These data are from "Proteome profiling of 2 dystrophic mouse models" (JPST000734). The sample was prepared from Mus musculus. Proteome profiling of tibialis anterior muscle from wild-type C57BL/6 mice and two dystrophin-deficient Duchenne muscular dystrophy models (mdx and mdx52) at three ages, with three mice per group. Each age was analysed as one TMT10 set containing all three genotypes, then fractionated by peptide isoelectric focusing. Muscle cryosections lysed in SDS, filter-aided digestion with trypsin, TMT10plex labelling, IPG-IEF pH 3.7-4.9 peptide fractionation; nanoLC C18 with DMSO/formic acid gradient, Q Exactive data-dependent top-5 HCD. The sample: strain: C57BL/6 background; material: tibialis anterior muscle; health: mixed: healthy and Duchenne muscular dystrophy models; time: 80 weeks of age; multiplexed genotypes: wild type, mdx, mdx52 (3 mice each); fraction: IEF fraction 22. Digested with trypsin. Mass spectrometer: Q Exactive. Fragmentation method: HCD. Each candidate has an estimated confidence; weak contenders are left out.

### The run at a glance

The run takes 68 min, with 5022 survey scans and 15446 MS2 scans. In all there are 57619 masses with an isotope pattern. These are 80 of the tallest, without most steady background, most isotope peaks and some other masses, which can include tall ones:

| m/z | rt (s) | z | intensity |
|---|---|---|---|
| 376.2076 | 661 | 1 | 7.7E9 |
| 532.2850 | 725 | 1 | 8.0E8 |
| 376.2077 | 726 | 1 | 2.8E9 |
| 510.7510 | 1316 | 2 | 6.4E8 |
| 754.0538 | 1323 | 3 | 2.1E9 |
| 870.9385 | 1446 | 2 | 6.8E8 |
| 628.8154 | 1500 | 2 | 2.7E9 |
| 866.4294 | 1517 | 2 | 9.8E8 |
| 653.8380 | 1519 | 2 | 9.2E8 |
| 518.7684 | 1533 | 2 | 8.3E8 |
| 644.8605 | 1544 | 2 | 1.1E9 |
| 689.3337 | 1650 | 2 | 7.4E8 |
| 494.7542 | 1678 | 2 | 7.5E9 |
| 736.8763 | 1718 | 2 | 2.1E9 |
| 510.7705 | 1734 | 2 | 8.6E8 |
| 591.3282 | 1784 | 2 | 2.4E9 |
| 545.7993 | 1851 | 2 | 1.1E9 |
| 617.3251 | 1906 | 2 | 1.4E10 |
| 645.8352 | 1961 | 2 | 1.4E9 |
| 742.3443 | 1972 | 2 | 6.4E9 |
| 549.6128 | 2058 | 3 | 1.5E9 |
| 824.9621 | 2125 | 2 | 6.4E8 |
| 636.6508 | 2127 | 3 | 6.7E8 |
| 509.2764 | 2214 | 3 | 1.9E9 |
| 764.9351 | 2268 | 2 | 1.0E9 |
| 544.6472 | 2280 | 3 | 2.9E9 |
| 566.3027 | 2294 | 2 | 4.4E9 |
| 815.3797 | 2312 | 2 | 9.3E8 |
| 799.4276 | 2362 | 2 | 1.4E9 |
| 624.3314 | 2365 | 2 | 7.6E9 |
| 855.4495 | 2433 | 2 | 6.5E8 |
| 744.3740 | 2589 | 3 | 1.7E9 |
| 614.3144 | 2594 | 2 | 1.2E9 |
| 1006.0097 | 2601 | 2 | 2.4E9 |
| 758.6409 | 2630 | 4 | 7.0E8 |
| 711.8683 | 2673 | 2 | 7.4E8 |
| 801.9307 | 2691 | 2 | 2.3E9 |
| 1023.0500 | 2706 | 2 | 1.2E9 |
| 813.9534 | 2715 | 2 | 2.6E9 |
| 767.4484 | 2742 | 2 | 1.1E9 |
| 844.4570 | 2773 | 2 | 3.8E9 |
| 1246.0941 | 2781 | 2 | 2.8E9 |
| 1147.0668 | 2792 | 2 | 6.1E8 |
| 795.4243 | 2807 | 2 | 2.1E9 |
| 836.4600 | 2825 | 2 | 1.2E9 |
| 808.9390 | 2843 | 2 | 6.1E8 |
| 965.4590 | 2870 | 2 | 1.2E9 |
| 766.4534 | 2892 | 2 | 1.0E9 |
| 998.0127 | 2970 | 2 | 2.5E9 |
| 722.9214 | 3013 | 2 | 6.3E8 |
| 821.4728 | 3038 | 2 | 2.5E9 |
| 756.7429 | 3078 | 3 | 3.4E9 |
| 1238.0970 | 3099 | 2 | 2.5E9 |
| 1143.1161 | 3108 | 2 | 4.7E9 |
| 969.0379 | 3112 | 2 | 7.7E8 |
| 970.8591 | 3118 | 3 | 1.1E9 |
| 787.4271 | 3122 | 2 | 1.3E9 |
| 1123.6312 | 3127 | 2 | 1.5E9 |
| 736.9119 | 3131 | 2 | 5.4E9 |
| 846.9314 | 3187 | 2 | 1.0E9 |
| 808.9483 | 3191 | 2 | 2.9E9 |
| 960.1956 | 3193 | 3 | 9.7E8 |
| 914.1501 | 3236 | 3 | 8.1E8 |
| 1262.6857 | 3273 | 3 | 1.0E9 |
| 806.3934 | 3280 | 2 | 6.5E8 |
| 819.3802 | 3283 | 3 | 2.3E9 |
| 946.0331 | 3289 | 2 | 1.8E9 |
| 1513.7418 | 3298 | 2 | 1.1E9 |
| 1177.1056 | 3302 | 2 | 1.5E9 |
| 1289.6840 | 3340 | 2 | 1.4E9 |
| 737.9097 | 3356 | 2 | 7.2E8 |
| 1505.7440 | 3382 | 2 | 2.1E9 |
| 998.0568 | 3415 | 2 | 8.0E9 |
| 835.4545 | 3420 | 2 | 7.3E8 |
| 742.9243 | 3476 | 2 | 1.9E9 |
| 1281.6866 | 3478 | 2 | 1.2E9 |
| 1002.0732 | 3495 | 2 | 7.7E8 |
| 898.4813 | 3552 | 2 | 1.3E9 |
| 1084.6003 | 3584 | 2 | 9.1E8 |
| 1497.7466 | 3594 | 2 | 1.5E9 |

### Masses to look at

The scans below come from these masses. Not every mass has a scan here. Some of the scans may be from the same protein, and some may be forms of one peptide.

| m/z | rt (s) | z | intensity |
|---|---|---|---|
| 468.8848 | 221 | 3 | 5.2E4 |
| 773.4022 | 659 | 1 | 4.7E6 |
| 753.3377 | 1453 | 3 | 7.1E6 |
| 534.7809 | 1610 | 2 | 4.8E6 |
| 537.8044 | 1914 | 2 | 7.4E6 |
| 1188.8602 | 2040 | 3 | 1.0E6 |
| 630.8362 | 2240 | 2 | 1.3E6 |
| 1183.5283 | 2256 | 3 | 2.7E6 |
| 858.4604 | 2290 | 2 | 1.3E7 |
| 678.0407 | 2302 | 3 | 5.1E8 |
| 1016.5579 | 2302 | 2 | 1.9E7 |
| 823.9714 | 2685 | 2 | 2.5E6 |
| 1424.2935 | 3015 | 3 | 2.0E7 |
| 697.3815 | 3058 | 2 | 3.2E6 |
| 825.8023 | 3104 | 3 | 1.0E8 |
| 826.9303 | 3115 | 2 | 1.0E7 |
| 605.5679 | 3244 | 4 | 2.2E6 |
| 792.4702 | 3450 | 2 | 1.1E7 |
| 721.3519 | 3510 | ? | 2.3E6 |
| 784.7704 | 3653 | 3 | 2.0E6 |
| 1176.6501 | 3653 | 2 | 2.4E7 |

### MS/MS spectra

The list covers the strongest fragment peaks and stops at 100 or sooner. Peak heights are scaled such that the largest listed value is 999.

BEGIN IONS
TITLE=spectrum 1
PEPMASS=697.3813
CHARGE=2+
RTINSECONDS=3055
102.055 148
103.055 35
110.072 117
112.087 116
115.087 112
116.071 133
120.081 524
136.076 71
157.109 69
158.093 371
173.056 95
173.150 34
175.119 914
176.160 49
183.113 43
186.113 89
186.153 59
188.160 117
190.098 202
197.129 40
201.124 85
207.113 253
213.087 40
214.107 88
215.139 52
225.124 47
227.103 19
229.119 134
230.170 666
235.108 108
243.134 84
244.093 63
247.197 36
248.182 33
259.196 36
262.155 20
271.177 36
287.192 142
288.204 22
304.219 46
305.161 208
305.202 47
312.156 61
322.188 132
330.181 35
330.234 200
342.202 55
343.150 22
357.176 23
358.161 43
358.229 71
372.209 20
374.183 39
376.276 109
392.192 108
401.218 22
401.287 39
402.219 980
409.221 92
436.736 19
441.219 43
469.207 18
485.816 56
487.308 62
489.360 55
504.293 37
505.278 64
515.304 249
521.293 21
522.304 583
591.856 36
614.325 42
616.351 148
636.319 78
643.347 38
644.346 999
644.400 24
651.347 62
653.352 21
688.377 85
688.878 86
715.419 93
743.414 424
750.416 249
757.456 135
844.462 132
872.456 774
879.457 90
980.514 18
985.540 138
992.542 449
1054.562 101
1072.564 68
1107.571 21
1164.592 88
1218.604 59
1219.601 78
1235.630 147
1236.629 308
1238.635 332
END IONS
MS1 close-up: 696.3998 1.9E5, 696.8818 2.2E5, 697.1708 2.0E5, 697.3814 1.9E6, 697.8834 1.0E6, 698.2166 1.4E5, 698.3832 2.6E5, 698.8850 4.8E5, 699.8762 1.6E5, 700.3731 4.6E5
Explained peaks: 175.119 (y1 +R); 322.188 (y2 +F); 409.221 (y3 +S); 522.304 (y4 +L); 651.347 (y5 +E); 750.416 (y6 +V); 879.457 (y7 +E); 992.542 (y8 +L); 1107.571 (y9 +D); 287.192 (b1 +(+229.16)-G); 402.219 (b2 +D); 515.304 (b3 +L); 644.346 (b4 +E); 743.414 (b5 +V); 872.456 (b6 +E); 985.540 (b7 +L); 1072.564 (b8 +S); 157.109 (y1-H2O); 158.093 (y1-NH3); 305.161 (y2-NH3); 392.192 (y3-NH3); 504.293 (y4-H2O); 505.278 (y4-NH3); 1054.562 (b8-H2O); 259.196 (a1); 487.308 (a3); 616.351 (a4); 715.419 (a5); 844.462 (a6); 688.377 (p-H2O++); 183.113 (int LS-H2O); 201.124 (int LS); 207.113 (int SF-CO); 215.139 (int LE-CO); 225.124 (int LE-H2O); 229.119 (int DL); 235.108 (int SF); 243.134 (int LE); 342.202 (int LEV); 358.161 (int DLE); 102.055 (immonium E); 112.087 (immonium R-NH3); 120.081 (immonium F); 230.170 (whole tag); 688.878 (p-H2O++ isotope)
Match: (+229.16)-GDLEVELSFR
Probability: 99%

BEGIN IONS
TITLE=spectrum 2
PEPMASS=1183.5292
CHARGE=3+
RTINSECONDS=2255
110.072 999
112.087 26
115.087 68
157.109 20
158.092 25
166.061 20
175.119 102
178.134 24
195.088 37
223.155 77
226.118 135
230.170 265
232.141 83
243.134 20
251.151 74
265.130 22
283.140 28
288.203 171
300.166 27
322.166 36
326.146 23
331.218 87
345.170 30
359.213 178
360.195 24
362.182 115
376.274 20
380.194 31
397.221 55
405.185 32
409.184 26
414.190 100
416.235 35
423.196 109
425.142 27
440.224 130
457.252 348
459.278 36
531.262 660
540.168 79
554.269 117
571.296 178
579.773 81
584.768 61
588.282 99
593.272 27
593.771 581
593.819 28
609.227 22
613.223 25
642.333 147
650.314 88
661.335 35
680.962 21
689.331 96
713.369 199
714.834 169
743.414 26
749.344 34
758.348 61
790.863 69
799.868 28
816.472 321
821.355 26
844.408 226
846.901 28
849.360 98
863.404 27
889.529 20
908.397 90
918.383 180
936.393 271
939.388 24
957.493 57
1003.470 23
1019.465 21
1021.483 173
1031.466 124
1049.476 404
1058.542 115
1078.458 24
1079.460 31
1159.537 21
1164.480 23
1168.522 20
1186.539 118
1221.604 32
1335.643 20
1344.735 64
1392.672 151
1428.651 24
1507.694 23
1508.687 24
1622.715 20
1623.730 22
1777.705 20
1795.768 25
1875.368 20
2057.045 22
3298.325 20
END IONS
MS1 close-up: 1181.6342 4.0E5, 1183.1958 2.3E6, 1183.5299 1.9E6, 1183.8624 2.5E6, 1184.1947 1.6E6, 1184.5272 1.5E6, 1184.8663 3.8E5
Explained peaks: 175.119 (y1 +R); 232.141 (y2 +G); 360.195 (y3 +Q); 457.252 (y4 +P); 571.296 (y5 +N); 642.333 (y6 +A); 713.369 (y7 +A); 844.408 (y8 +M); 957.493 (y9 +I); 1058.542 (y10 +T); 1221.604 (y11 +Y); 1335.643 (y12 +N); 1392.672 (y13 +G); 1507.694 (y14 +D); 1622.715 (y15 +D); 359.213 (b1 +(+229.16)-E); 416.235 (b2 +G); 531.262 (b3 +D); 588.282 (b4 +G); 689.331 (b5 +T); 849.360 (b6 +C(+57.02)); 936.393 (b7 +S); 1049.476 (b8 +L); 1186.539 (b9 +H); 593.771 (b9++); 650.314 (b10++ +I); 1428.651 (b11 +E); 714.834 (b11++); 758.348 (b12++ +S); 1078.458 (b18++); 157.109 (y1-H2O); 158.092 (y1-NH3); 440.224 (y4-NH3); 554.269 (y5-NH3); 918.383 (b7-H2O); 1031.466 (b8-H2O); 1168.522 (b9-H2O); 584.768 (b9-H2O++); 749.344 (b12-H2O++); 799.868 (b13-H2O++); 331.218 (a1); 661.335 (a5); 908.397 (a7); 1021.483 (a8); 195.088 (int HG); 223.155 (int LH-CO); 226.118 (int PQ); 243.134 (int IE); 251.151 (int LH); 283.140 (int ANP); 326.146 (int STH); 362.182 (int HIE-H2O); 380.194 (int HIE); 425.142 (int HGDD); 110.072 (immonium H); 112.087 (immonium R-NH3); 230.170 (whole tag); 1508.687 (y14 isotope); 1623.730 (y15 isotope)
Match: (+229.16)-EGDGTC(+57.02)SLHIESTHGDDDGNYTIMAANPQGR with an M+1 precursor
Probability: 99%

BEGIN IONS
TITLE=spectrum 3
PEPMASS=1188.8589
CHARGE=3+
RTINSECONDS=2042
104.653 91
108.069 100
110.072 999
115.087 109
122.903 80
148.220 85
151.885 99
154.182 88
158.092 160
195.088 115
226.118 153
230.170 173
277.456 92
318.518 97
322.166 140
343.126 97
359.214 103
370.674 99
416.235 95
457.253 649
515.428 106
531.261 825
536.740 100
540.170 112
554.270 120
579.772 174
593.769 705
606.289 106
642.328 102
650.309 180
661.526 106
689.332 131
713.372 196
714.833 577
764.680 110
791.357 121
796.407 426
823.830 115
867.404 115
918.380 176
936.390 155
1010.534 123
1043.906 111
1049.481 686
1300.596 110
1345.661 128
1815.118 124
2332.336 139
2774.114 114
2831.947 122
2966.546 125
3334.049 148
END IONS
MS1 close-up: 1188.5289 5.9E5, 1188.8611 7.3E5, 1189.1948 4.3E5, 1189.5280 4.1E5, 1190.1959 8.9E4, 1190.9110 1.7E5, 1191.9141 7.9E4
Explained peaks: 457.253 (y4); 642.328 (y6 +AN); 713.372 (y7 +A); 359.214 (b1 +(+229.16)-E); 416.235 (b2 +G); 531.261 (b3 +D); 689.332 (b5 +GT); 936.390 (b7 +C(+57.02)S); 1049.481 (b8 +L); 593.769 (b9++ +H); 650.309 (b10++ +I); 714.833 (b11++ +E); 158.092 (y1-NH3); 554.270 (y5-NH3); 796.407 (y8-CH4SO); 1010.534 (y10-CH4SO); 918.380 (b7-H2O); 195.088 (int HG); 226.118 (int PQ); 110.072 (immonium H); 230.170 (whole tag)
Match: (+229.16)-EGDGTC(+57.02)SLHIESTHGDDDGNYTIM(+15.99)AANPQGR with an M+1 precursor
Probability: 85%

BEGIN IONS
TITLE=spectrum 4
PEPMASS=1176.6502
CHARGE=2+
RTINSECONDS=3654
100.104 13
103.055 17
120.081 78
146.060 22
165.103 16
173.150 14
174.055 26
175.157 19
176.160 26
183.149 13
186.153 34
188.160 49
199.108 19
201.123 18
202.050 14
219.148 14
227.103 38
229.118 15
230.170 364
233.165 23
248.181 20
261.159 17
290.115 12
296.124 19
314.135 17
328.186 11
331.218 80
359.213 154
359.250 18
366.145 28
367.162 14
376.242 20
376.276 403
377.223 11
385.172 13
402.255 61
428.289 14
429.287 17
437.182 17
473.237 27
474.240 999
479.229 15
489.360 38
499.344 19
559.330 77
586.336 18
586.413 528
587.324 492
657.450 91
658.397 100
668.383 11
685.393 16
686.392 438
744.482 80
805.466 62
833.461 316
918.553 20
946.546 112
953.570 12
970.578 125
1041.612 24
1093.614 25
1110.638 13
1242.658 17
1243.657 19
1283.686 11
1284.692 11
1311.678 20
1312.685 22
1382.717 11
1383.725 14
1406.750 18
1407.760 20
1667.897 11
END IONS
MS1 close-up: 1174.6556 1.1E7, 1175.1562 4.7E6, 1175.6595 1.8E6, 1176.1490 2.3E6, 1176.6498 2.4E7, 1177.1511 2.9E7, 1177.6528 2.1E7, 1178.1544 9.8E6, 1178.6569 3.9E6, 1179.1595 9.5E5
Explained peaks: 376.276 (y1 +K(+229.16)); 489.360 (y2 +L); 586.413 (y3 +P); 657.450 (y4 +A); 744.482 (y5 +S); 970.578 (y7 +PE); 1041.612 (y8 +A); 1406.750 (y10 +FW(+31.99)); 359.213 (b1 +(+229.16)-E); 474.240 (b2 +D); 587.324 (b3 +L); 686.392 (b4 +V); 833.461 (b5 +F); 946.546 (b6 +I); 1093.614 (b7 +F); 1311.678 (b8 +W(+31.99)); 1382.717 (b9 +A); 359.250 (y1-NH3); 1242.658 (y9-NH3); 668.383 (b4-H2O); 331.218 (a1); 559.330 (a3); 658.397 (a4); 805.466 (a5); 918.553 (a6); 1283.686 (a8); 199.108 (int PE-CO); 201.123 (int DL-CO); 227.103 (int PE); 229.118 (int DL); 233.165 (int FI-CO); 261.159 (int FI); 290.115 (int W(+31.99)A); 296.124 (int PES-H2O); 314.135 (int PES); 328.186 (int DLV); 366.145 (int FW(+31.99)); 385.172 (int APES); 437.182 (int FW(+31.99)A); 479.229 (int IFW(+31.99)); 120.081 (immonium F); 230.170 (whole tag); 1243.657 (y9-NH3 isotope); 1284.692 (a8 isotope); 1312.685 (b8 isotope); 1383.725 (b9 isotope); 1407.760 (y10 isotope)
Match: (+229.16)-EDLVFIFW(+31.99)APESAPLK(+229.16)
Probability: 90%

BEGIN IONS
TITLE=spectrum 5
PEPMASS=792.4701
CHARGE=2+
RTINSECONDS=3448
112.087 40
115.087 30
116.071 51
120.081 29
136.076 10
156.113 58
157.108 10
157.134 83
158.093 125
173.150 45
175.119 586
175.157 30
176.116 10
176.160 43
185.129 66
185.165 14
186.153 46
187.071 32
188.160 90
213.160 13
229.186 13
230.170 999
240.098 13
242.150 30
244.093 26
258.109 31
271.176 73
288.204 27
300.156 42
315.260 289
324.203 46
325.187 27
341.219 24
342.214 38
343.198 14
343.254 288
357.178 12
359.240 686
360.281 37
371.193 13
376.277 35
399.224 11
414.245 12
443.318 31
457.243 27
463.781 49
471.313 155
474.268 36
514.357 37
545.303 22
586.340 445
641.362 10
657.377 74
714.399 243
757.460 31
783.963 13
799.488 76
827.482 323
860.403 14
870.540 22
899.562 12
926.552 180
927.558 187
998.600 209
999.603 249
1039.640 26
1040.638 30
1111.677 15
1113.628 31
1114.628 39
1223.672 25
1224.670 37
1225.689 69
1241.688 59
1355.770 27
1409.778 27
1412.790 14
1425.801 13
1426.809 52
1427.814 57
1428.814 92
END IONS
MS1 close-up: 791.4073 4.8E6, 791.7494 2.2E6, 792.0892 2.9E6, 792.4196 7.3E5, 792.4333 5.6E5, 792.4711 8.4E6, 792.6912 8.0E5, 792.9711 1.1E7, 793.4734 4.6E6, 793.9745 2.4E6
Explained peaks: 175.119 (y1 +R); 288.204 (y2 +L); 359.240 (y3 +A); 474.268 (y4 +D); 545.303 (y5 +A); 757.460 (y7 +VL); 870.540 (y8 +L); 927.558 (y9 +G); 998.600 (y10 +A); 1113.628 (y11 +D); 1241.688 (y12 +Q); 343.254 (b1 +(+229.16)-I); 471.313 (b2 +Q); 586.340 (b3 +D); 657.377 (b4 +A); 714.399 (b5 +G); 827.482 (b6 +L); 926.552 (b7 +V); 1039.640 (b8 +L); 1225.689 (b10 +AD); 157.108 (y1-H2O); 158.093 (y1-NH3); 271.176 (y2-NH3); 342.214 (y3-NH3); 457.243 (y4-NH3); 641.362 (y6-NH3); 1223.672 (y12-H2O); 1224.670 (y12-NH3); 315.260 (a1); 443.318 (a2); 799.488 (a6); 783.963 (p-NH3++); 157.134 (int LA-CO); 185.129 (int LA); 185.165 (int LV-CO); 187.071 (int DA); 213.160 (int LV); 242.150 (int AGL); 244.093 (int QD); 258.109 (int ADA); 300.156 (int LAD); 341.219 (int AGLV); 357.178 (int DAGL); 371.193 (int LADA); 399.224 (int VLAD); 112.087 (immonium R-NH3); 230.170 (whole tag); 999.603 (y10 isotope); 1040.638 (b8 isotope); 1114.628 (y11 isotope)
Match: (+229.16)-IQDAGLVLADALR
Probability: 99%

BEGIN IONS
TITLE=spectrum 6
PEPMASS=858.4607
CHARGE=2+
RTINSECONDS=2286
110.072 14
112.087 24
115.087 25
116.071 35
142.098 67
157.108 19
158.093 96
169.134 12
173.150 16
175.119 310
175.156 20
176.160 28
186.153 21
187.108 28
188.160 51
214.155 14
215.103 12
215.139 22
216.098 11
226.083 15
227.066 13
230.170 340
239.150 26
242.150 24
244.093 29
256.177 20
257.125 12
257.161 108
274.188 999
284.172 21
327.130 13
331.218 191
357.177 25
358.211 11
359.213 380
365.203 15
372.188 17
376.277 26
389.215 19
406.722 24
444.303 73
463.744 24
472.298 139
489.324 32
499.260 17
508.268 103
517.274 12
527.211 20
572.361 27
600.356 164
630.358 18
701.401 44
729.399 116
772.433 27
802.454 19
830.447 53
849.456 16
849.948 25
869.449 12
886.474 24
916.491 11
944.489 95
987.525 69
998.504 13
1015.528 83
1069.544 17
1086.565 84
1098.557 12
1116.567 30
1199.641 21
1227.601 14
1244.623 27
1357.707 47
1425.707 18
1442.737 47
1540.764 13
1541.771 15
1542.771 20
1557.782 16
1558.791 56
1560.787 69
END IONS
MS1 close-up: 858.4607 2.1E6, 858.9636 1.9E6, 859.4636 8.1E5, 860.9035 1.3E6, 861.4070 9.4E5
Explained peaks: 175.119 (y1 +R); 274.188 (y2 +V); 389.215 (y3 +D); 517.274 (y4 +Q); 630.358 (y5 +L); 701.401 (y6 +A); 772.433 (y7 +A); 886.474 (y8 +N); 987.525 (y9 +T); 1116.567 (y10 +E); 1244.623 (y11 +Q); 1357.707 (y12 +L); 359.213 (b1 +(+229.16)-E); 472.298 (b2 +L); 600.356 (b3 +Q); 729.399 (b4 +E); 830.447 (b5 +T); 944.489 (b6 +N); 1015.528 (b7 +A); 1086.565 (b8 +A); 1199.641 (b9 +L); 1442.737 (b11 +QD); 157.108 (y1-H2O); 158.093 (y1-NH3); 256.177 (y2-H2O); 257.161 (y2-NH3); 372.188 (y3-NH3); 499.260 (y4-H2O); 869.449 (y8-NH3); 1098.557 (y10-H2O); 1227.601 (y11-NH3); 998.504 (b7-NH3); 1069.544 (b8-NH3); 1425.707 (b11-NH3); 331.218 (a1); 444.303 (a2); 572.361 (a3); 802.454 (a5); 916.491 (a6); 849.456 (p-H2O++); 849.948 (p-NH3++); 187.108 (int DV-CO); 214.155 (int LQ-CO); 215.103 (int DV); 216.098 (int TN); 242.150 (int LQ); 244.093 (int QD); 257.125 (int NAA); 357.177 (int LQD); 112.087 (immonium R-NH3); 230.170 (whole tag)
Match: (+229.16)-ELQETNAALQDVR
Probability: 99%

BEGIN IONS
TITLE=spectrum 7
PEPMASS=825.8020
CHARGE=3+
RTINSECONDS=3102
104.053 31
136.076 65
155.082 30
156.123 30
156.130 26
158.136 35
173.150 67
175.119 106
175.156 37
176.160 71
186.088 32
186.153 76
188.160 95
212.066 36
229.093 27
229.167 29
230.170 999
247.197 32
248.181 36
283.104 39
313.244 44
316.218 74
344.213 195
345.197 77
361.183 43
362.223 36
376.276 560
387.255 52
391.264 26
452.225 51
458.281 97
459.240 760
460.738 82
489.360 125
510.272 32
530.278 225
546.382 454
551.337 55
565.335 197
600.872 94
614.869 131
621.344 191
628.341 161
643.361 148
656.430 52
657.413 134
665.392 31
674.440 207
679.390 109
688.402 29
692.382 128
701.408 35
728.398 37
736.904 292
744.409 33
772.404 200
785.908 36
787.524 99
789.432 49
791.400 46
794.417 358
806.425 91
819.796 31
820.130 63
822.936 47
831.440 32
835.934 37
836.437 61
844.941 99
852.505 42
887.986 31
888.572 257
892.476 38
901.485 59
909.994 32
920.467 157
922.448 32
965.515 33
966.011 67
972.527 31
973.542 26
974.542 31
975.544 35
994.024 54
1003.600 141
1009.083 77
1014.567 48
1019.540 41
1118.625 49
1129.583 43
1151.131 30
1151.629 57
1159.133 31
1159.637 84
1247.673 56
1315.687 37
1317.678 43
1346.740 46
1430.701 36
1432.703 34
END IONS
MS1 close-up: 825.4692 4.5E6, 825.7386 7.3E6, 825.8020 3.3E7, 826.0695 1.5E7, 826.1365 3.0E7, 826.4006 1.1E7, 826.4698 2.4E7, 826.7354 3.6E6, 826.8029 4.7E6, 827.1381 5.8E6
Explained peaks: 376.276 (y1 +K(+229.16)); 489.360 (y2 +L); 546.382 (y3 +G); 674.440 (y4 +Q); 787.524 (y5 +L); 888.572 (y6 +T); 1003.600 (y7 +D); 1118.625 (y8 +D); 1247.673 (y9 +E); 1346.740 (y10 +V); 852.505 (y11++ +K(+229.16)); 1009.083 (y14++ +ALE); 344.213 (b1 +(+229.16)-N); 459.240 (b2 +D); 530.278 (b3 +A); 643.361 (b4 +L); 772.404 (b5 +E); 565.335 (b6++ +K(+229.16)); 614.869 (b7++ +V); 679.390 (b8++ +E); 736.904 (b9++ +D); 794.417 (b10++ +D); 844.941 (b11++ +T); 901.485 (b12++ +L); 965.515 (b13++ +Q); 994.024 (b14++ +G); 656.430 (y4-H2O); 657.413 (y4-NH3); 785.908 (b10-NH3++); 835.934 (b11-H2O++); 892.476 (b12-H2O++); 316.218 (a1); 744.409 (a5); 819.796 (p-H2O+++); 820.130 (p-NH3+++); 186.088 (int QG); 701.408 (int K(+229.16)VED); 230.170 (whole tag); 836.437 (b11-H2O++ isotope); 966.011 (b13++ isotope)
Match: (+229.16)-NDALEK(+229.16)VEDDTLQGLK(+229.16)
Probability: 99%

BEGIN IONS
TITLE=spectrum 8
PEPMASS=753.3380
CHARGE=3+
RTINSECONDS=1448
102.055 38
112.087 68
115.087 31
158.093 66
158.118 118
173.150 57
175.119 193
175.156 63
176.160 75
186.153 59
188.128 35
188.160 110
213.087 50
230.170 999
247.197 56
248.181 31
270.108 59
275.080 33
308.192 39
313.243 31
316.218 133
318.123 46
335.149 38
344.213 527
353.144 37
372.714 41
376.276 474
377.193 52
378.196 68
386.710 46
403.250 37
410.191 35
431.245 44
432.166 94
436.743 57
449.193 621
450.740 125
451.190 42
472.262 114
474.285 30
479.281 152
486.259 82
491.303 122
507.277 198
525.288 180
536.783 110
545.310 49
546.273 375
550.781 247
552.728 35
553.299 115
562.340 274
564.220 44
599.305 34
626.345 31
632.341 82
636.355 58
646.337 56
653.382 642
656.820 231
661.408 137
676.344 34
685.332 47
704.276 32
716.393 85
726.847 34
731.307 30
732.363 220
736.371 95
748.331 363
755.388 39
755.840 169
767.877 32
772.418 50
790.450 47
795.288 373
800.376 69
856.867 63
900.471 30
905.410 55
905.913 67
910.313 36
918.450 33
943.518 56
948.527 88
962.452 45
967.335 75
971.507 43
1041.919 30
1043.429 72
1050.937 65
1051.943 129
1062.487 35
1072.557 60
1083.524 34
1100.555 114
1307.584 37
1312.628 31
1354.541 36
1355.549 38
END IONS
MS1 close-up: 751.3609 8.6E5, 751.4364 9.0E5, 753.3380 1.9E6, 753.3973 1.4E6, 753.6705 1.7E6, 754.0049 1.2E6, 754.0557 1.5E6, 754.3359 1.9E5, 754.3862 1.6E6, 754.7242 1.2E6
Explained peaks: 175.119 (y1 +R); 335.149 (y2 +C(+57.02)); 449.193 (y3 +N); 564.220 (y4 +D); 795.288 (y6 +AC(+57.02)); 910.313 (y7 +D); 967.335 (y8 +G); 755.840 (y10++ +K(+229.16)W); 856.867 (y12++ +SD); 344.213 (b1 +(+229.16)-N); 431.245 (b2 +S); 546.273 (b3 +D); 748.331 (b5 +SD); 553.299 (b6++ +K(+229.16)); 646.337 (b7++ +W); 732.363 (b9++ +GD); 767.877 (b10++ +A); 905.410 (b12++ +C(+57.02)D); 158.093 (y1-NH3); 318.123 (y2-NH3); 432.166 (y3-NH3); 731.307 (b5-NH3); 316.218 (a1); 403.250 (a2); 716.393 (int DK(+229.16)WG); 112.087 (immonium R-NH3); 230.170 (whole tag); 905.913 (b12++ isotope)
Match: (+229.16)-NSDSDK(+229.16)WGDAC(+57.02)DNC(+57.02)R
Probability: 99%
Likely also present: (+229.16)-QREEQAEPDGTEVADK(+229.16) [z=3] - 376.276 (y1); 491.303 (y2); 562.340 (y3); 661.408 (y4); 772.418 (b4); 790.450 (y5); 900.471 (b5); 971.507 (b6); 1100.555 (b7); 1312.628 (b9)

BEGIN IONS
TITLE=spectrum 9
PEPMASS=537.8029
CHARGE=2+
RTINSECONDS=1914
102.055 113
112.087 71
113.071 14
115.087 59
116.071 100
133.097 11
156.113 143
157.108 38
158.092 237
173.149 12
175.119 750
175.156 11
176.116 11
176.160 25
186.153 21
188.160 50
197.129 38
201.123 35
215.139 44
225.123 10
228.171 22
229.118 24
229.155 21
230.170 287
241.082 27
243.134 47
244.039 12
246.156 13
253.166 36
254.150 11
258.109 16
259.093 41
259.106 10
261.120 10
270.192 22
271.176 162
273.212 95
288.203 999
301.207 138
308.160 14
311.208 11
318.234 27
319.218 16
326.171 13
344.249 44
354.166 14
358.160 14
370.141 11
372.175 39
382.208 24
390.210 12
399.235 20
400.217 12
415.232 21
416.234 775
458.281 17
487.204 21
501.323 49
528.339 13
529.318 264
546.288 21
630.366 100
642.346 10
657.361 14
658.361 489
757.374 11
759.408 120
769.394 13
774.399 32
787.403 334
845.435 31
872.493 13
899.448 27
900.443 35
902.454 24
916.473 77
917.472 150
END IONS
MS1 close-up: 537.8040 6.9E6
Explained peaks: 175.119 (y1 +R); 288.203 (y2 +I); 546.288 (y4 +EE); 774.399 (y6 +DI); 301.207 (b1 +(+229.16)-A); 416.234 (b2 +D); 529.318 (b3 +I); 658.361 (b4 +E); 787.403 (b5 +E); 157.108 (y1-H2O); 158.092 (y1-NH3); 270.192 (y2-H2O); 271.176 (y2-NH3); 399.235 (y3-H2O); 400.217 (y3-NH3); 642.346 (y5-NH3); 757.374 (y6-NH3); 769.394 (b5-H2O); 273.212 (a1); 501.323 (a3); 630.366 (a4); 759.408 (a5); 201.123 (int DI-CO); 215.139 (int IE-CO); 225.123 (int IE-H2O); 229.118 (int DI); 241.082 (int EE-H2O); 243.134 (int IE); 259.093 (int EE); 354.166 (int IEE-H2O); 358.160 (int DIE); 372.175 (int IEE); 487.204 (int DIEE); 102.055 (immonium E); 112.087 (immonium R-NH3); 230.170 (whole tag)
Match: (+229.16)-ADIEEIR
Probability: 95%

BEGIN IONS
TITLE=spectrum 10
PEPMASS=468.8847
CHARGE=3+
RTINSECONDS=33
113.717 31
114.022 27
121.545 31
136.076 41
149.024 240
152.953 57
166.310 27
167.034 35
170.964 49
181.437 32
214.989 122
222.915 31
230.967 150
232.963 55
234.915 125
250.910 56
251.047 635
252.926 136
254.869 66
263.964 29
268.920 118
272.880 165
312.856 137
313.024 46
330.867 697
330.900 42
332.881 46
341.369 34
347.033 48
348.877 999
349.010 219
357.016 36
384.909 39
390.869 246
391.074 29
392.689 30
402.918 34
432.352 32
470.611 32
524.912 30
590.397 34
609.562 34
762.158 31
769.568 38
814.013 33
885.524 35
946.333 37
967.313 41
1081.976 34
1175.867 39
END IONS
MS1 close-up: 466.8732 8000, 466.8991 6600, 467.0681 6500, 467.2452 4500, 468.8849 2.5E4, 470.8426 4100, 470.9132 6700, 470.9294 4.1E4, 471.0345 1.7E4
Explained peaks: none made
Match: no reliable match

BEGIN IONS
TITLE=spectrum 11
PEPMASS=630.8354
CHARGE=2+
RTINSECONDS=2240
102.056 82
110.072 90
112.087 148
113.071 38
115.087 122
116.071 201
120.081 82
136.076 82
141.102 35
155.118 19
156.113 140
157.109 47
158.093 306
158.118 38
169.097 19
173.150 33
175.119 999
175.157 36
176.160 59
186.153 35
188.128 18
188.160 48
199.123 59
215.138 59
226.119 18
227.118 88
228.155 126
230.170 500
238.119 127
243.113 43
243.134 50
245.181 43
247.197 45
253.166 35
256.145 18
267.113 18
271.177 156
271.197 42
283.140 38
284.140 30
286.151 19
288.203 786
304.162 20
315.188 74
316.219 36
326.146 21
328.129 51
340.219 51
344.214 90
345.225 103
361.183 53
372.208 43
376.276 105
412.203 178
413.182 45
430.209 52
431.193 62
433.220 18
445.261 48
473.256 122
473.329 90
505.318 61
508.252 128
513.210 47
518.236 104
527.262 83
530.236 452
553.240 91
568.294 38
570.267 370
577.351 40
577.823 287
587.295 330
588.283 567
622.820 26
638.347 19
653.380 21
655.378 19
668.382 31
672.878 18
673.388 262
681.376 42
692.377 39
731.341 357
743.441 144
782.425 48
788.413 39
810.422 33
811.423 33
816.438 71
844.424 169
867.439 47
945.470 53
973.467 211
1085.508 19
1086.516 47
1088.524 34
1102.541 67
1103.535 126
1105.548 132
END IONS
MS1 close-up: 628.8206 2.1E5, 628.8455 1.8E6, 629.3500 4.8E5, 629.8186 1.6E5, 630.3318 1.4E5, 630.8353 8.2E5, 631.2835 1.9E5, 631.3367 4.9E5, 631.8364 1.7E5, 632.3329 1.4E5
Explained peaks: 175.119 (y1 +R); 288.203 (y2 +L); 673.388 (y5 +E(+14.02)LE); 788.413 (y6 +D); 344.214 (b1 +(+229.16)-N); 473.256 (b2 +E); 588.283 (b3 +D); 731.341 (b4 +E(+14.02)); 844.424 (b5 +L); 973.467 (b6 +E); 157.109 (y1-H2O); 158.093 (y1-NH3); 271.177 (y2-NH3); 655.378 (y5-H2O); 570.267 (b3-H2O); 316.219 (a1); 445.261 (a2); 945.470 (a6); 215.138 (int LE-CO); 243.134 (int LE); 102.056 (immonium E); 112.087 (immonium R-NH3); 230.170 (whole tag)
Match: (+229.16)-NEDE(+14.02)LELR
Probability: 90%

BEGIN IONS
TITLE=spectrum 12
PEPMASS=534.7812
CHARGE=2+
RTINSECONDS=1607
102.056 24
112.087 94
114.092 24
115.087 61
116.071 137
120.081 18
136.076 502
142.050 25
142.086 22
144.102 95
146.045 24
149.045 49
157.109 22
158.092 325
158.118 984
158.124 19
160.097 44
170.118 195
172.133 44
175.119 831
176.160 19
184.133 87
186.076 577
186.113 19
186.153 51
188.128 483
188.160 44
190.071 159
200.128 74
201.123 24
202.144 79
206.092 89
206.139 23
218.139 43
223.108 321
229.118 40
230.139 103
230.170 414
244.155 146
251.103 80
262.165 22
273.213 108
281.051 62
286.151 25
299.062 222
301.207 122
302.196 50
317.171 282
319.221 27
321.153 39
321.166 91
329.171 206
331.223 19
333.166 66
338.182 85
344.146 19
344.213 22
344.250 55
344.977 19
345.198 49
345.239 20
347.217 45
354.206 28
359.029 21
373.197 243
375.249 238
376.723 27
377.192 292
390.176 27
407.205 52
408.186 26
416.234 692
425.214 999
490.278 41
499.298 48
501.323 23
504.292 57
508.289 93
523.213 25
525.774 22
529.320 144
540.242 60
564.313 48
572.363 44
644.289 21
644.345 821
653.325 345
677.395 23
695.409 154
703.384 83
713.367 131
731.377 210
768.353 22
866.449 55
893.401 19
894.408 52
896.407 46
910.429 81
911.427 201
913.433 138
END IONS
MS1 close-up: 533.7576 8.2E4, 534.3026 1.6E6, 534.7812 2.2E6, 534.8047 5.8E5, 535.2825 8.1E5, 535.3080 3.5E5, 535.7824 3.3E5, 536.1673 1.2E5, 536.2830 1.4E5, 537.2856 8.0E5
Explained peaks: 175.119 (y1 +R); 338.182 (y2 +Y); 425.214 (y3 +S); 540.242 (y4 +D); 653.325 (y5 +I); 768.353 (y6 +D); 301.207 (b1 +(+229.16)-A); 416.234 (b2 +D); 529.320 (b3 +I); 644.345 (b4 +D); 731.377 (b5 +S); 157.109 (y1-H2O); 158.092 (y1-NH3); 321.153 (y2-NH3); 407.205 (y3-H2O); 408.186 (y3-NH3); 523.213 (y4-NH3); 713.367 (b5-H2O); 273.213 (a1); 501.323 (a3); 703.384 (a5); 525.774 (p-H2O++); 201.123 (int DI-CO); 223.108 (int SY-CO); 229.118 (int DI); 251.103 (int SY); 344.146 (int DID); 112.087 (immonium R-NH3); 136.076 (immonium Y); 230.170 (whole tag)
Match: (+229.16)-ADIDSYR
Probability: 99%

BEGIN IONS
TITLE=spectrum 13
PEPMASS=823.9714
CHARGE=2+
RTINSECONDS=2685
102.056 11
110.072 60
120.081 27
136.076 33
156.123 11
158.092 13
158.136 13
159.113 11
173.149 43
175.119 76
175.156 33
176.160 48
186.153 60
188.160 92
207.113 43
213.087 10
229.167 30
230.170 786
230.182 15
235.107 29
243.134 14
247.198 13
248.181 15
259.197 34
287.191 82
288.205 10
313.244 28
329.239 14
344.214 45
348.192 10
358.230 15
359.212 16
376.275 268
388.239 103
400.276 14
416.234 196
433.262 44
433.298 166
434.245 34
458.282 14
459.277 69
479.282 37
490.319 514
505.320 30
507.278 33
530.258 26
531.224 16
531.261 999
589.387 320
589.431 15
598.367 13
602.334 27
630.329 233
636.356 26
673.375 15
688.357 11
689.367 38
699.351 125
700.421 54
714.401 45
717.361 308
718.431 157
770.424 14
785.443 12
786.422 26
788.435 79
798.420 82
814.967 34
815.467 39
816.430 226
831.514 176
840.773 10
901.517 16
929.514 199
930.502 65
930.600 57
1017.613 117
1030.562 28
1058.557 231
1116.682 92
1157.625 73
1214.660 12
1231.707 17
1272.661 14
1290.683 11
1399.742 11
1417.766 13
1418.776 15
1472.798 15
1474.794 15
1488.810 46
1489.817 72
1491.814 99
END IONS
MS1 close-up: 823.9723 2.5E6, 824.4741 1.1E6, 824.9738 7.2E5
Explained peaks: 376.275 (y1 +K(+229.16)); 433.298 (y2 +G); 490.319 (y3 +G); 589.387 (y4 +V); 718.431 (y5 +E); 831.514 (y6 +L); 1017.613 (y8 +SV); 1116.682 (y9 +V); 1231.707 (y10 +D); 287.191 (b1 +(+229.16)-G); 416.234 (b2 +Q(+0.98)); 531.261 (b3 +D); 630.329 (b4 +V); 717.361 (b5 +S); 816.430 (b6 +V); 929.514 (b7 +L); 1058.557 (b8 +E); 1157.625 (b9 +V); 700.421 (y5-H2O); 699.351 (b5-H2O); 798.420 (b6-H2O); 259.197 (a1); 388.239 (a2); 602.334 (a4); 689.367 (a5); 788.435 (a6); 901.517 (a7); 1030.562 (a8); 814.967 (p-H2O++); 243.134 (int LE); 102.056 (immonium E); 230.170 (whole tag); 815.467 (p-H2O++ isotope)
Match: (+229.16)-GQ(+0.98)DVSVLEVGGK(+229.16)
Probability: 99%

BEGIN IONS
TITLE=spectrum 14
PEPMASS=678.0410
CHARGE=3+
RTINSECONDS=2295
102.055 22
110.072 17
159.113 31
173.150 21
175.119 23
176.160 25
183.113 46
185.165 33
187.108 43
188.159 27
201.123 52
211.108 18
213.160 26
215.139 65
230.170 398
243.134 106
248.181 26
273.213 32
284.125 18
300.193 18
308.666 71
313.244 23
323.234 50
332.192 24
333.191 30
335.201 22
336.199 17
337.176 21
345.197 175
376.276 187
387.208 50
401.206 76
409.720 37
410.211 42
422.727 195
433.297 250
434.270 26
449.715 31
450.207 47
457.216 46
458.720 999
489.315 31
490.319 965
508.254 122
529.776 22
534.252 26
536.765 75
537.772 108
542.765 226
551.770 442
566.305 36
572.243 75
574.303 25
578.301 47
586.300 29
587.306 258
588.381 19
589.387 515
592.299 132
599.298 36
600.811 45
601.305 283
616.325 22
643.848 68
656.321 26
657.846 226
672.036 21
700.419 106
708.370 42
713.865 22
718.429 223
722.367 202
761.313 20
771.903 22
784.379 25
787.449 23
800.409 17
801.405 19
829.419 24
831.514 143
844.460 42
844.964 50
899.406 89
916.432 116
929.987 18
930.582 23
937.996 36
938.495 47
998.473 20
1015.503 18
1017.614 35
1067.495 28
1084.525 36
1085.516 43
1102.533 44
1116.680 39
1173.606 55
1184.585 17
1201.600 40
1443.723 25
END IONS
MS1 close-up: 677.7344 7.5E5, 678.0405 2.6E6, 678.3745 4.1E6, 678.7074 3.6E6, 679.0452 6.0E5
Compared with scan 13, this peptide measures about 385.17 Da heavier. The peaks in common include scan 13's y1, y2, y3, y4, y5, y6, y8 and y9. Moved by the same mass: scan 13's b2 to 801.405 (b5 here), b3 to 916.432 (b6 here), b4 to 1015.503 (b7 here), b5 to 1102.533 (b8 here), b6 to 1201.600 (b9 here).
Explained peaks: 376.276 (y1 +K(+229.16)); 433.297 (y2 +G); 490.319 (y3 +G); 589.387 (y4 +V); 718.429 (y5 +E); 831.514 (y6 +L); 930.582 (y7 +V); 1017.614 (y8 +S); 1116.680 (y9 +V); 844.460 (y14++); 345.197 (b1 +(+229.16)-D); 616.325 (b3 +DR); 308.666 (b3++); 337.176 (b4++ +G); 801.405 (b5 +Q); 401.206 (b5++); 916.432 (b6 +D); 458.720 (b6++); 1015.503 (b7 +V); 508.254 (b7++); 1102.533 (b8 +S); 551.770 (b8++); 1201.600 (b9 +V); 601.305 (b9++); 657.846 (b10++ +L); 1443.723 (b11 +E); 722.367 (b11++); 771.903 (b12++ +V); 800.409 (b13++ +G); 700.419 (y5-H2O); 599.298 (b3-NH3); 656.321 (b4-NH3); 784.379 (b5-NH3); 899.406 (b6-NH3); 449.715 (b6-H2O++); 450.207 (b6-NH3++); 998.473 (b7-NH3); 1084.525 (b8-H2O); 542.765 (b8-H2O++); 1184.585 (b9-NH3); 592.299 (b9-H2O++); 1173.606 (a9); 672.036 (p-H2O+++); 159.113 (int VS-CO); 185.165 (int VL-CO); 187.108 (int VS); 213.160 (int VL); 215.139 (int LE-CO); 243.134 (int LE); 300.193 (int SVL); 457.216 (int DRGQ); 102.055 (immonium E); 230.170 (whole tag); 844.964 (y14++ isotope)
Match: (+229.16)-DDRGQDVSVLEVGGK(+229.16)
Probability: 99%

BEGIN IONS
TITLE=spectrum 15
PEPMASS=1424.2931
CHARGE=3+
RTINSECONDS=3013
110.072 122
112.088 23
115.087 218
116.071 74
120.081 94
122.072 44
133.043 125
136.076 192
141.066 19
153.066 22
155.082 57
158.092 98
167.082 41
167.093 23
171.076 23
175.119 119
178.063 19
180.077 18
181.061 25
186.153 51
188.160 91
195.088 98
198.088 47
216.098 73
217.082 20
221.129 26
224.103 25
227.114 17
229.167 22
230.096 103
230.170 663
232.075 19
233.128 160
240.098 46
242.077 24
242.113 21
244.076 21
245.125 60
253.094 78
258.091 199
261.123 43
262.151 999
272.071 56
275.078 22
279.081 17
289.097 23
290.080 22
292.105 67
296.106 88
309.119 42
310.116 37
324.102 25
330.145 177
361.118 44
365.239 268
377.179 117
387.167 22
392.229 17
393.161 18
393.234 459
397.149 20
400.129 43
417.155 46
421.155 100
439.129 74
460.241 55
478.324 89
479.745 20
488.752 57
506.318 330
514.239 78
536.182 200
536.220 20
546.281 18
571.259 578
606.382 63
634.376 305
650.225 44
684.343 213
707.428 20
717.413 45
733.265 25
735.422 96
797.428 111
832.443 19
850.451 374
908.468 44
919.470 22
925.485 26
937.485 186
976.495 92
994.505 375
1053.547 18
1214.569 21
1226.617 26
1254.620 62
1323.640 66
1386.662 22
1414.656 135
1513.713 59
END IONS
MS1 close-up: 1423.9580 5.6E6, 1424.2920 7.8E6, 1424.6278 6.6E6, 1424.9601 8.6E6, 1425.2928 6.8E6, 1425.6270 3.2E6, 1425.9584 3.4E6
Explained peaks: 175.119 (y1 +R); 262.151 (y2 +S); 377.179 (y3 +D); 514.239 (y4 +H); 571.259 (y5 +G); 684.343 (y6 +I); 797.428 (y7 +L); 925.485 (y8 +Q); 1053.547 (y9 +Q); 393.234 (b1 +(+229.16)-Y); 506.318 (b2 +I); 634.376 (b3 +Q); 735.422 (b4 +T); 850.451 (b5 +D); 937.485 (b6 +S); 994.505 (b7 +G); 1254.620 (b9 +PY); 1414.656 (b10 +C(+57.02)); 1513.713 (b11 +V); 158.092 (y1-NH3); 245.125 (y2-NH3); 908.468 (y8-NH3); 717.413 (b4-H2O); 832.443 (b5-H2O); 919.470 (b6-H2O); 976.495 (b7-H2O); 365.239 (a1); 478.324 (a2); 606.382 (a3); 707.428 (a4); 1386.662 (a10); 155.082 (int GP); 167.093 (int GH-CO); 195.088 (int GH); 198.088 (int NT-H2O); 216.098 (int NT); 217.082 (int TD); 224.103 (int SGP-H2O); 230.096 (int PC(+57.02)-CO); 232.075 (int C(+57.02)A); 233.128 (int PY-CO); 242.113 (int SGP); 253.094 (int HD); 258.091 (int PC(+57.02)); 261.123 (int PY); 272.071 (int EC(+57.02)-H2O); 289.097 (int C(+57.02)Q); 290.080 (int EC(+57.02)); 296.106 (int YC(+57.02)-CO); 310.116 (int GHD); 324.102 (int YC(+57.02)); 361.118 (int C(+57.02)AE); 397.149 (int GHDS); 417.155 (int C(+57.02)QQ); 421.155 (int PYC(+57.02)); 439.129 (int C(+57.02)YD); 536.182 (int PC(+57.02)YD); 650.225 (int PC(+57.02)YDN); 110.072 (immonium H); 112.088 (immonium R-NH3); 120.081 (immonium F); 133.043 (immonium C(cam)); 136.076 (immonium Y); 230.170 (whole tag)
Match: (+229.16)-YIQTDSGPYC(+57.02)VPC(+57.02)YDNTFANTC(+57.02)AEC(+57.02)QQLIGHDSR with an M+1 precursor
Probability: 95%

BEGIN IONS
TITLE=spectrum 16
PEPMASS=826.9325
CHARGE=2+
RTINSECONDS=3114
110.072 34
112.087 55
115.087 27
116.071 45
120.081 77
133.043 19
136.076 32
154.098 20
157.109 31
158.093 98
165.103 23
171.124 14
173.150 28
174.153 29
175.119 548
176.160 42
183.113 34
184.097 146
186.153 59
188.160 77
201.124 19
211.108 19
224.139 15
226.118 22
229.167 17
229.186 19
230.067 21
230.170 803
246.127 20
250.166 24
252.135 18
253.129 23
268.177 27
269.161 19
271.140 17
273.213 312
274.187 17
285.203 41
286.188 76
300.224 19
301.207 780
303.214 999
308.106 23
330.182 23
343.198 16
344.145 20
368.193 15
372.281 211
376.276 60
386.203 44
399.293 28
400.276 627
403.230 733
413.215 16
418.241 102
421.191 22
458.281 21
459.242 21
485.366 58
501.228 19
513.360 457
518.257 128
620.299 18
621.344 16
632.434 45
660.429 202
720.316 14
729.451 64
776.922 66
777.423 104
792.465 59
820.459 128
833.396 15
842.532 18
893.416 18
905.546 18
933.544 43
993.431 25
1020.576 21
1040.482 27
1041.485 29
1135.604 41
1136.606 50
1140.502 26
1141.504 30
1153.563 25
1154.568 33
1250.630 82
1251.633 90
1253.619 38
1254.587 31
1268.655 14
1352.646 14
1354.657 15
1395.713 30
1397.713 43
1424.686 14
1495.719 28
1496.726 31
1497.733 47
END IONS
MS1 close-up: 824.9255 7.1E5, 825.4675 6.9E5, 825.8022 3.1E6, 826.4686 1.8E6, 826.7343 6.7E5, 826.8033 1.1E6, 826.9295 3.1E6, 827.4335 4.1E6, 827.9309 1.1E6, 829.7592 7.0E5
Explained peaks: 175.119 (y1 +R); 403.230 (y2 +K(+100.02)); 518.257 (y3 +D); 720.316 (y5 +SD); 833.396 (y6 +L); 993.431 (y7 +C(+57.02)); 1140.502 (y8 +F); 1352.646 (y10 +VL); 301.207 (b1 +(+229.16)-A); 400.276 (b2 +V); 513.360 (b3 +L); 660.429 (b4 +F); 820.459 (b5 +C(+57.02)); 933.544 (b6 +L); 1020.576 (b7 +S); 1135.604 (b8 +D); 1250.630 (b9 +D); 157.109 (y1-H2O); 158.093 (y1-NH3); 386.203 (y2-NH3); 501.228 (y3-NH3); 273.213 (a1); 372.281 (a2); 485.366 (a3); 632.434 (a4); 792.465 (a5); 905.546 (a6); 183.113 (int LS-H2O); 201.124 (int LS); 308.106 (int FC(+57.02)); 344.145 (int DK(+100.02)); 421.191 (int LFC(+57.02)); 112.087 (immonium R-NH3); 120.081 (immonium F); 133.043 (immonium C(cam)); 230.170 (whole tag); 1136.606 (b8 isotope); 1141.504 (y8 isotope); 1251.633 (b9 isotope)
Match: (+229.16)-AVLFC(+57.02)LSDDK(+100.02)R
Probability: 90%

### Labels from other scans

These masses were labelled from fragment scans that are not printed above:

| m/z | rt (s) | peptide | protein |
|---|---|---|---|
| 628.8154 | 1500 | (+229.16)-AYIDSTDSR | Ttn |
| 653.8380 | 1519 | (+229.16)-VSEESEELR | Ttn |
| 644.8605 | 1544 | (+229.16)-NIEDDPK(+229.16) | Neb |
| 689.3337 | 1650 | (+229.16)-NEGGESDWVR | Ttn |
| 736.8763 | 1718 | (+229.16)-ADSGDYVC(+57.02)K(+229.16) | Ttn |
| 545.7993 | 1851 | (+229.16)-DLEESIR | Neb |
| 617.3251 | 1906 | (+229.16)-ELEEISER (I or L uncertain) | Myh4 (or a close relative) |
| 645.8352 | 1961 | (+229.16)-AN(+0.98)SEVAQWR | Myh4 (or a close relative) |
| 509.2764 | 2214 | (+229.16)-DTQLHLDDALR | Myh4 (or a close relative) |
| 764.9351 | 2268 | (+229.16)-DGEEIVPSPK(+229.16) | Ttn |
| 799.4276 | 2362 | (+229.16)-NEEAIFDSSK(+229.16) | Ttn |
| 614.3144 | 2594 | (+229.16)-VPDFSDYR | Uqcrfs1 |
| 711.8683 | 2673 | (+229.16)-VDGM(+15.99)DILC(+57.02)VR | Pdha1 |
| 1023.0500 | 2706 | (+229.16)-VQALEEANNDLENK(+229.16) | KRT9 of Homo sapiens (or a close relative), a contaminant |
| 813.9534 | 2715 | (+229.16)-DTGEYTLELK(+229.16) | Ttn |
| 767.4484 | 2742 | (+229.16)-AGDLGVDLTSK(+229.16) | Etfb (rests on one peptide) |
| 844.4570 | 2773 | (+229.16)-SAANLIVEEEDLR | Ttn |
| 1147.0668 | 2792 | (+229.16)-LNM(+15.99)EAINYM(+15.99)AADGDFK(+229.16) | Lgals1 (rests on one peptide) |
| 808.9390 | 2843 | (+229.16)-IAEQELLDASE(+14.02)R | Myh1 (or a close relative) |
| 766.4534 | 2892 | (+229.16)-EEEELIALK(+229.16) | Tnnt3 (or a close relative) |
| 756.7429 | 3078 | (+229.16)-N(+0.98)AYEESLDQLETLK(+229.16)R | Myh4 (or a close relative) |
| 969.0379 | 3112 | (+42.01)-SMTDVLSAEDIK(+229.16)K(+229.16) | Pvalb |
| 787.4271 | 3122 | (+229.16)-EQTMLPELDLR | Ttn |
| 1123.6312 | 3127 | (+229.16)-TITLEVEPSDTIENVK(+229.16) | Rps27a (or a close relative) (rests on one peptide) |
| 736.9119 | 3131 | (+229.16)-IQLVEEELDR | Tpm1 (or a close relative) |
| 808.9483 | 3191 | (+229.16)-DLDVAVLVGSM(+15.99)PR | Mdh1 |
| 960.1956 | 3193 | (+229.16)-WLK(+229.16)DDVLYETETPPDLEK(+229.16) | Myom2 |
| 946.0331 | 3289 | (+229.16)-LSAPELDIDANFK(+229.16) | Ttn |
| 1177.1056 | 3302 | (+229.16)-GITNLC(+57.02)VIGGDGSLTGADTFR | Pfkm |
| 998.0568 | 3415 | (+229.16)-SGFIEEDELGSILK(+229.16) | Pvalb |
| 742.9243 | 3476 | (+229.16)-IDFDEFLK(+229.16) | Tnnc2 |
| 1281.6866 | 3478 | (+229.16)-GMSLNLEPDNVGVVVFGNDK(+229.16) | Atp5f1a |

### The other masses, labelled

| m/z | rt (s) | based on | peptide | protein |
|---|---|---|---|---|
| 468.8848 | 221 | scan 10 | unknown | - |
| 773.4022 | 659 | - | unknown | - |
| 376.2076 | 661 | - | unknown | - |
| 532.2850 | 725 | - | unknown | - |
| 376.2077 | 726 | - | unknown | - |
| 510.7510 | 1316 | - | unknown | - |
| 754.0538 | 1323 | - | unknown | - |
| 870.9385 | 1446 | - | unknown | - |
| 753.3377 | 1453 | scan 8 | (+229.16)-NSDSDK(+229.16)WGDAC(+57.02)DNC(+57.02)R | Comp |
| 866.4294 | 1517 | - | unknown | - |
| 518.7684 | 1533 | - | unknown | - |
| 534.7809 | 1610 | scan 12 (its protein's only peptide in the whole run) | (+229.16)-ADIDSYR | Tnc (rests on one peptide) |
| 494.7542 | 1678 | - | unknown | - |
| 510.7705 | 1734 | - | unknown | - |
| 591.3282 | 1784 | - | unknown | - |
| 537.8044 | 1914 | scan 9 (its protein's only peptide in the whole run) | (+229.16)-ADIEEIR | Nucb2 (rests on one peptide) |
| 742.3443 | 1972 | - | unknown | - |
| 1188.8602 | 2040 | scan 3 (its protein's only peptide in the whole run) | (+229.16)-EGDGTC(+57.02)SLHIESTHGDDDGNYTIM(+15.99)AANPQGR with an M+1 precursor | Mypn (rests on one peptide) |
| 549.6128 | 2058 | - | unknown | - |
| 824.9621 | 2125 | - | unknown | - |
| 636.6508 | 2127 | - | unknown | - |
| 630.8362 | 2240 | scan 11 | (+229.16)-NEDE(+14.02)LELR | Sorbs3 (or a close relative) |
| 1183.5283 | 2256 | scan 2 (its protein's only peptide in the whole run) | (+229.16)-EGDGTC(+57.02)SLHIESTHGDDDGNYTIMAANPQGR with an M+1 precursor | Mypn (rests on one peptide) |
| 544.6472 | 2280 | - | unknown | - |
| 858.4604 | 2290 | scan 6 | (+229.16)-ELQETNAALQDVR | Comp |
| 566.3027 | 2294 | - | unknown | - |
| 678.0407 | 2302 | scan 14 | (+229.16)-DDRGQDVSVLEVGGK(+229.16) | Myom2 |
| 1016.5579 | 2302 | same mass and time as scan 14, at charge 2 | (+229.16)-DDRGQDVSVLEVGGK(+229.16) | Myom2 |
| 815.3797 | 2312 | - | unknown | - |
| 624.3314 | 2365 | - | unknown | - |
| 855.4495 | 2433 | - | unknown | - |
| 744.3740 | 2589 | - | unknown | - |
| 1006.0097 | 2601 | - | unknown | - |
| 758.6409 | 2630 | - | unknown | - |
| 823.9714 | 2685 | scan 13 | (+229.16)-GQ(+0.98)DVSVLEVGGK(+229.16) | Myom2 |
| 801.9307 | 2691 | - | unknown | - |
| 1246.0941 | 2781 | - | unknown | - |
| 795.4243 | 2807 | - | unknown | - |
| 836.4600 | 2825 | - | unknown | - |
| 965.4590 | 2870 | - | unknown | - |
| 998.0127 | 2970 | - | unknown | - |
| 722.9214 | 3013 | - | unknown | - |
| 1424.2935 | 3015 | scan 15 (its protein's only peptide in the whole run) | (+229.16)-YIQTDSGPYC(+57.02)VPC(+57.02)YDNTFANTC(+57.02)AEC(+57.02)QQLIGHDSR with an M+1 precursor | Fhl3 (rests on one peptide) |
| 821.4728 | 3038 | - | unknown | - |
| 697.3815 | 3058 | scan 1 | (+229.16)-GDLEVELSFR | Sorbs3 |
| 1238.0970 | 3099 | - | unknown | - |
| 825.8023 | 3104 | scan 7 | (+229.16)-NDALEK(+229.16)VEDDTLQGLK(+229.16) | Acadvl |
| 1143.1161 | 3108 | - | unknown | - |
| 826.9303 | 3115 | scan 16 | (+229.16)-AVLFC(+57.02)LSDDK(+100.02)R | Cfl2 |
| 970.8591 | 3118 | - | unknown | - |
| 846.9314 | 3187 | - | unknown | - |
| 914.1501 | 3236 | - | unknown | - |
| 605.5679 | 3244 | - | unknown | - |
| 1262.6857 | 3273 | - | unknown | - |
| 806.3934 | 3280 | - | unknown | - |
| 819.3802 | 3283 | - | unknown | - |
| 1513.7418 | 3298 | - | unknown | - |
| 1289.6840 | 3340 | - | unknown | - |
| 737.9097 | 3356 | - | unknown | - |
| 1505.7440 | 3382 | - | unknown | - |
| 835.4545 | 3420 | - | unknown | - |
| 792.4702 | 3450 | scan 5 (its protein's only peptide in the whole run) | (+229.16)-IQDAGLVLADALR | Adhfe1 (rests on one peptide) |
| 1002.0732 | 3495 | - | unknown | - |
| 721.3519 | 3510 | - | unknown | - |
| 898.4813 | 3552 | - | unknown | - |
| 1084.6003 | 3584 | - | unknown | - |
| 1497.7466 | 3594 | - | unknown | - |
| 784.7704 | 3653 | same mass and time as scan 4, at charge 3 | (+229.16)-EDLVFIFW(+31.99)APESAPLK(+229.16) | Cfl2 |
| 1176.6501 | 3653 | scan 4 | (+229.16)-EDLVFIFW(+31.99)APESAPLK(+229.16) | Cfl2 |

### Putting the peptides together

- Scans 1 and 11: 2 peptides of Vinexin (Sorbs3, Q9R1Z8). These scans cover residues 531-540 and 689-696 of its 733 residues. 1 of the peptides could also come from a close relative.
- Scans 4 and 16: 2 peptides of Cofilin-2 (Cfl2, P45591). These scans cover residues 35-45 and 97-112 of its 166 residues.
- Scans 6 and 8: 2 peptides of Cartilage oligomeric matrix protein (Comp, Q9R0G6). These scans cover residues 36-48 and 336-350 of its 755 residues.
- Scans 13 and 14: 2 peptides of Myomesin 2 (Myom2, Q14BI5). These scans cover residues 1204-1218 of its 1463 residues.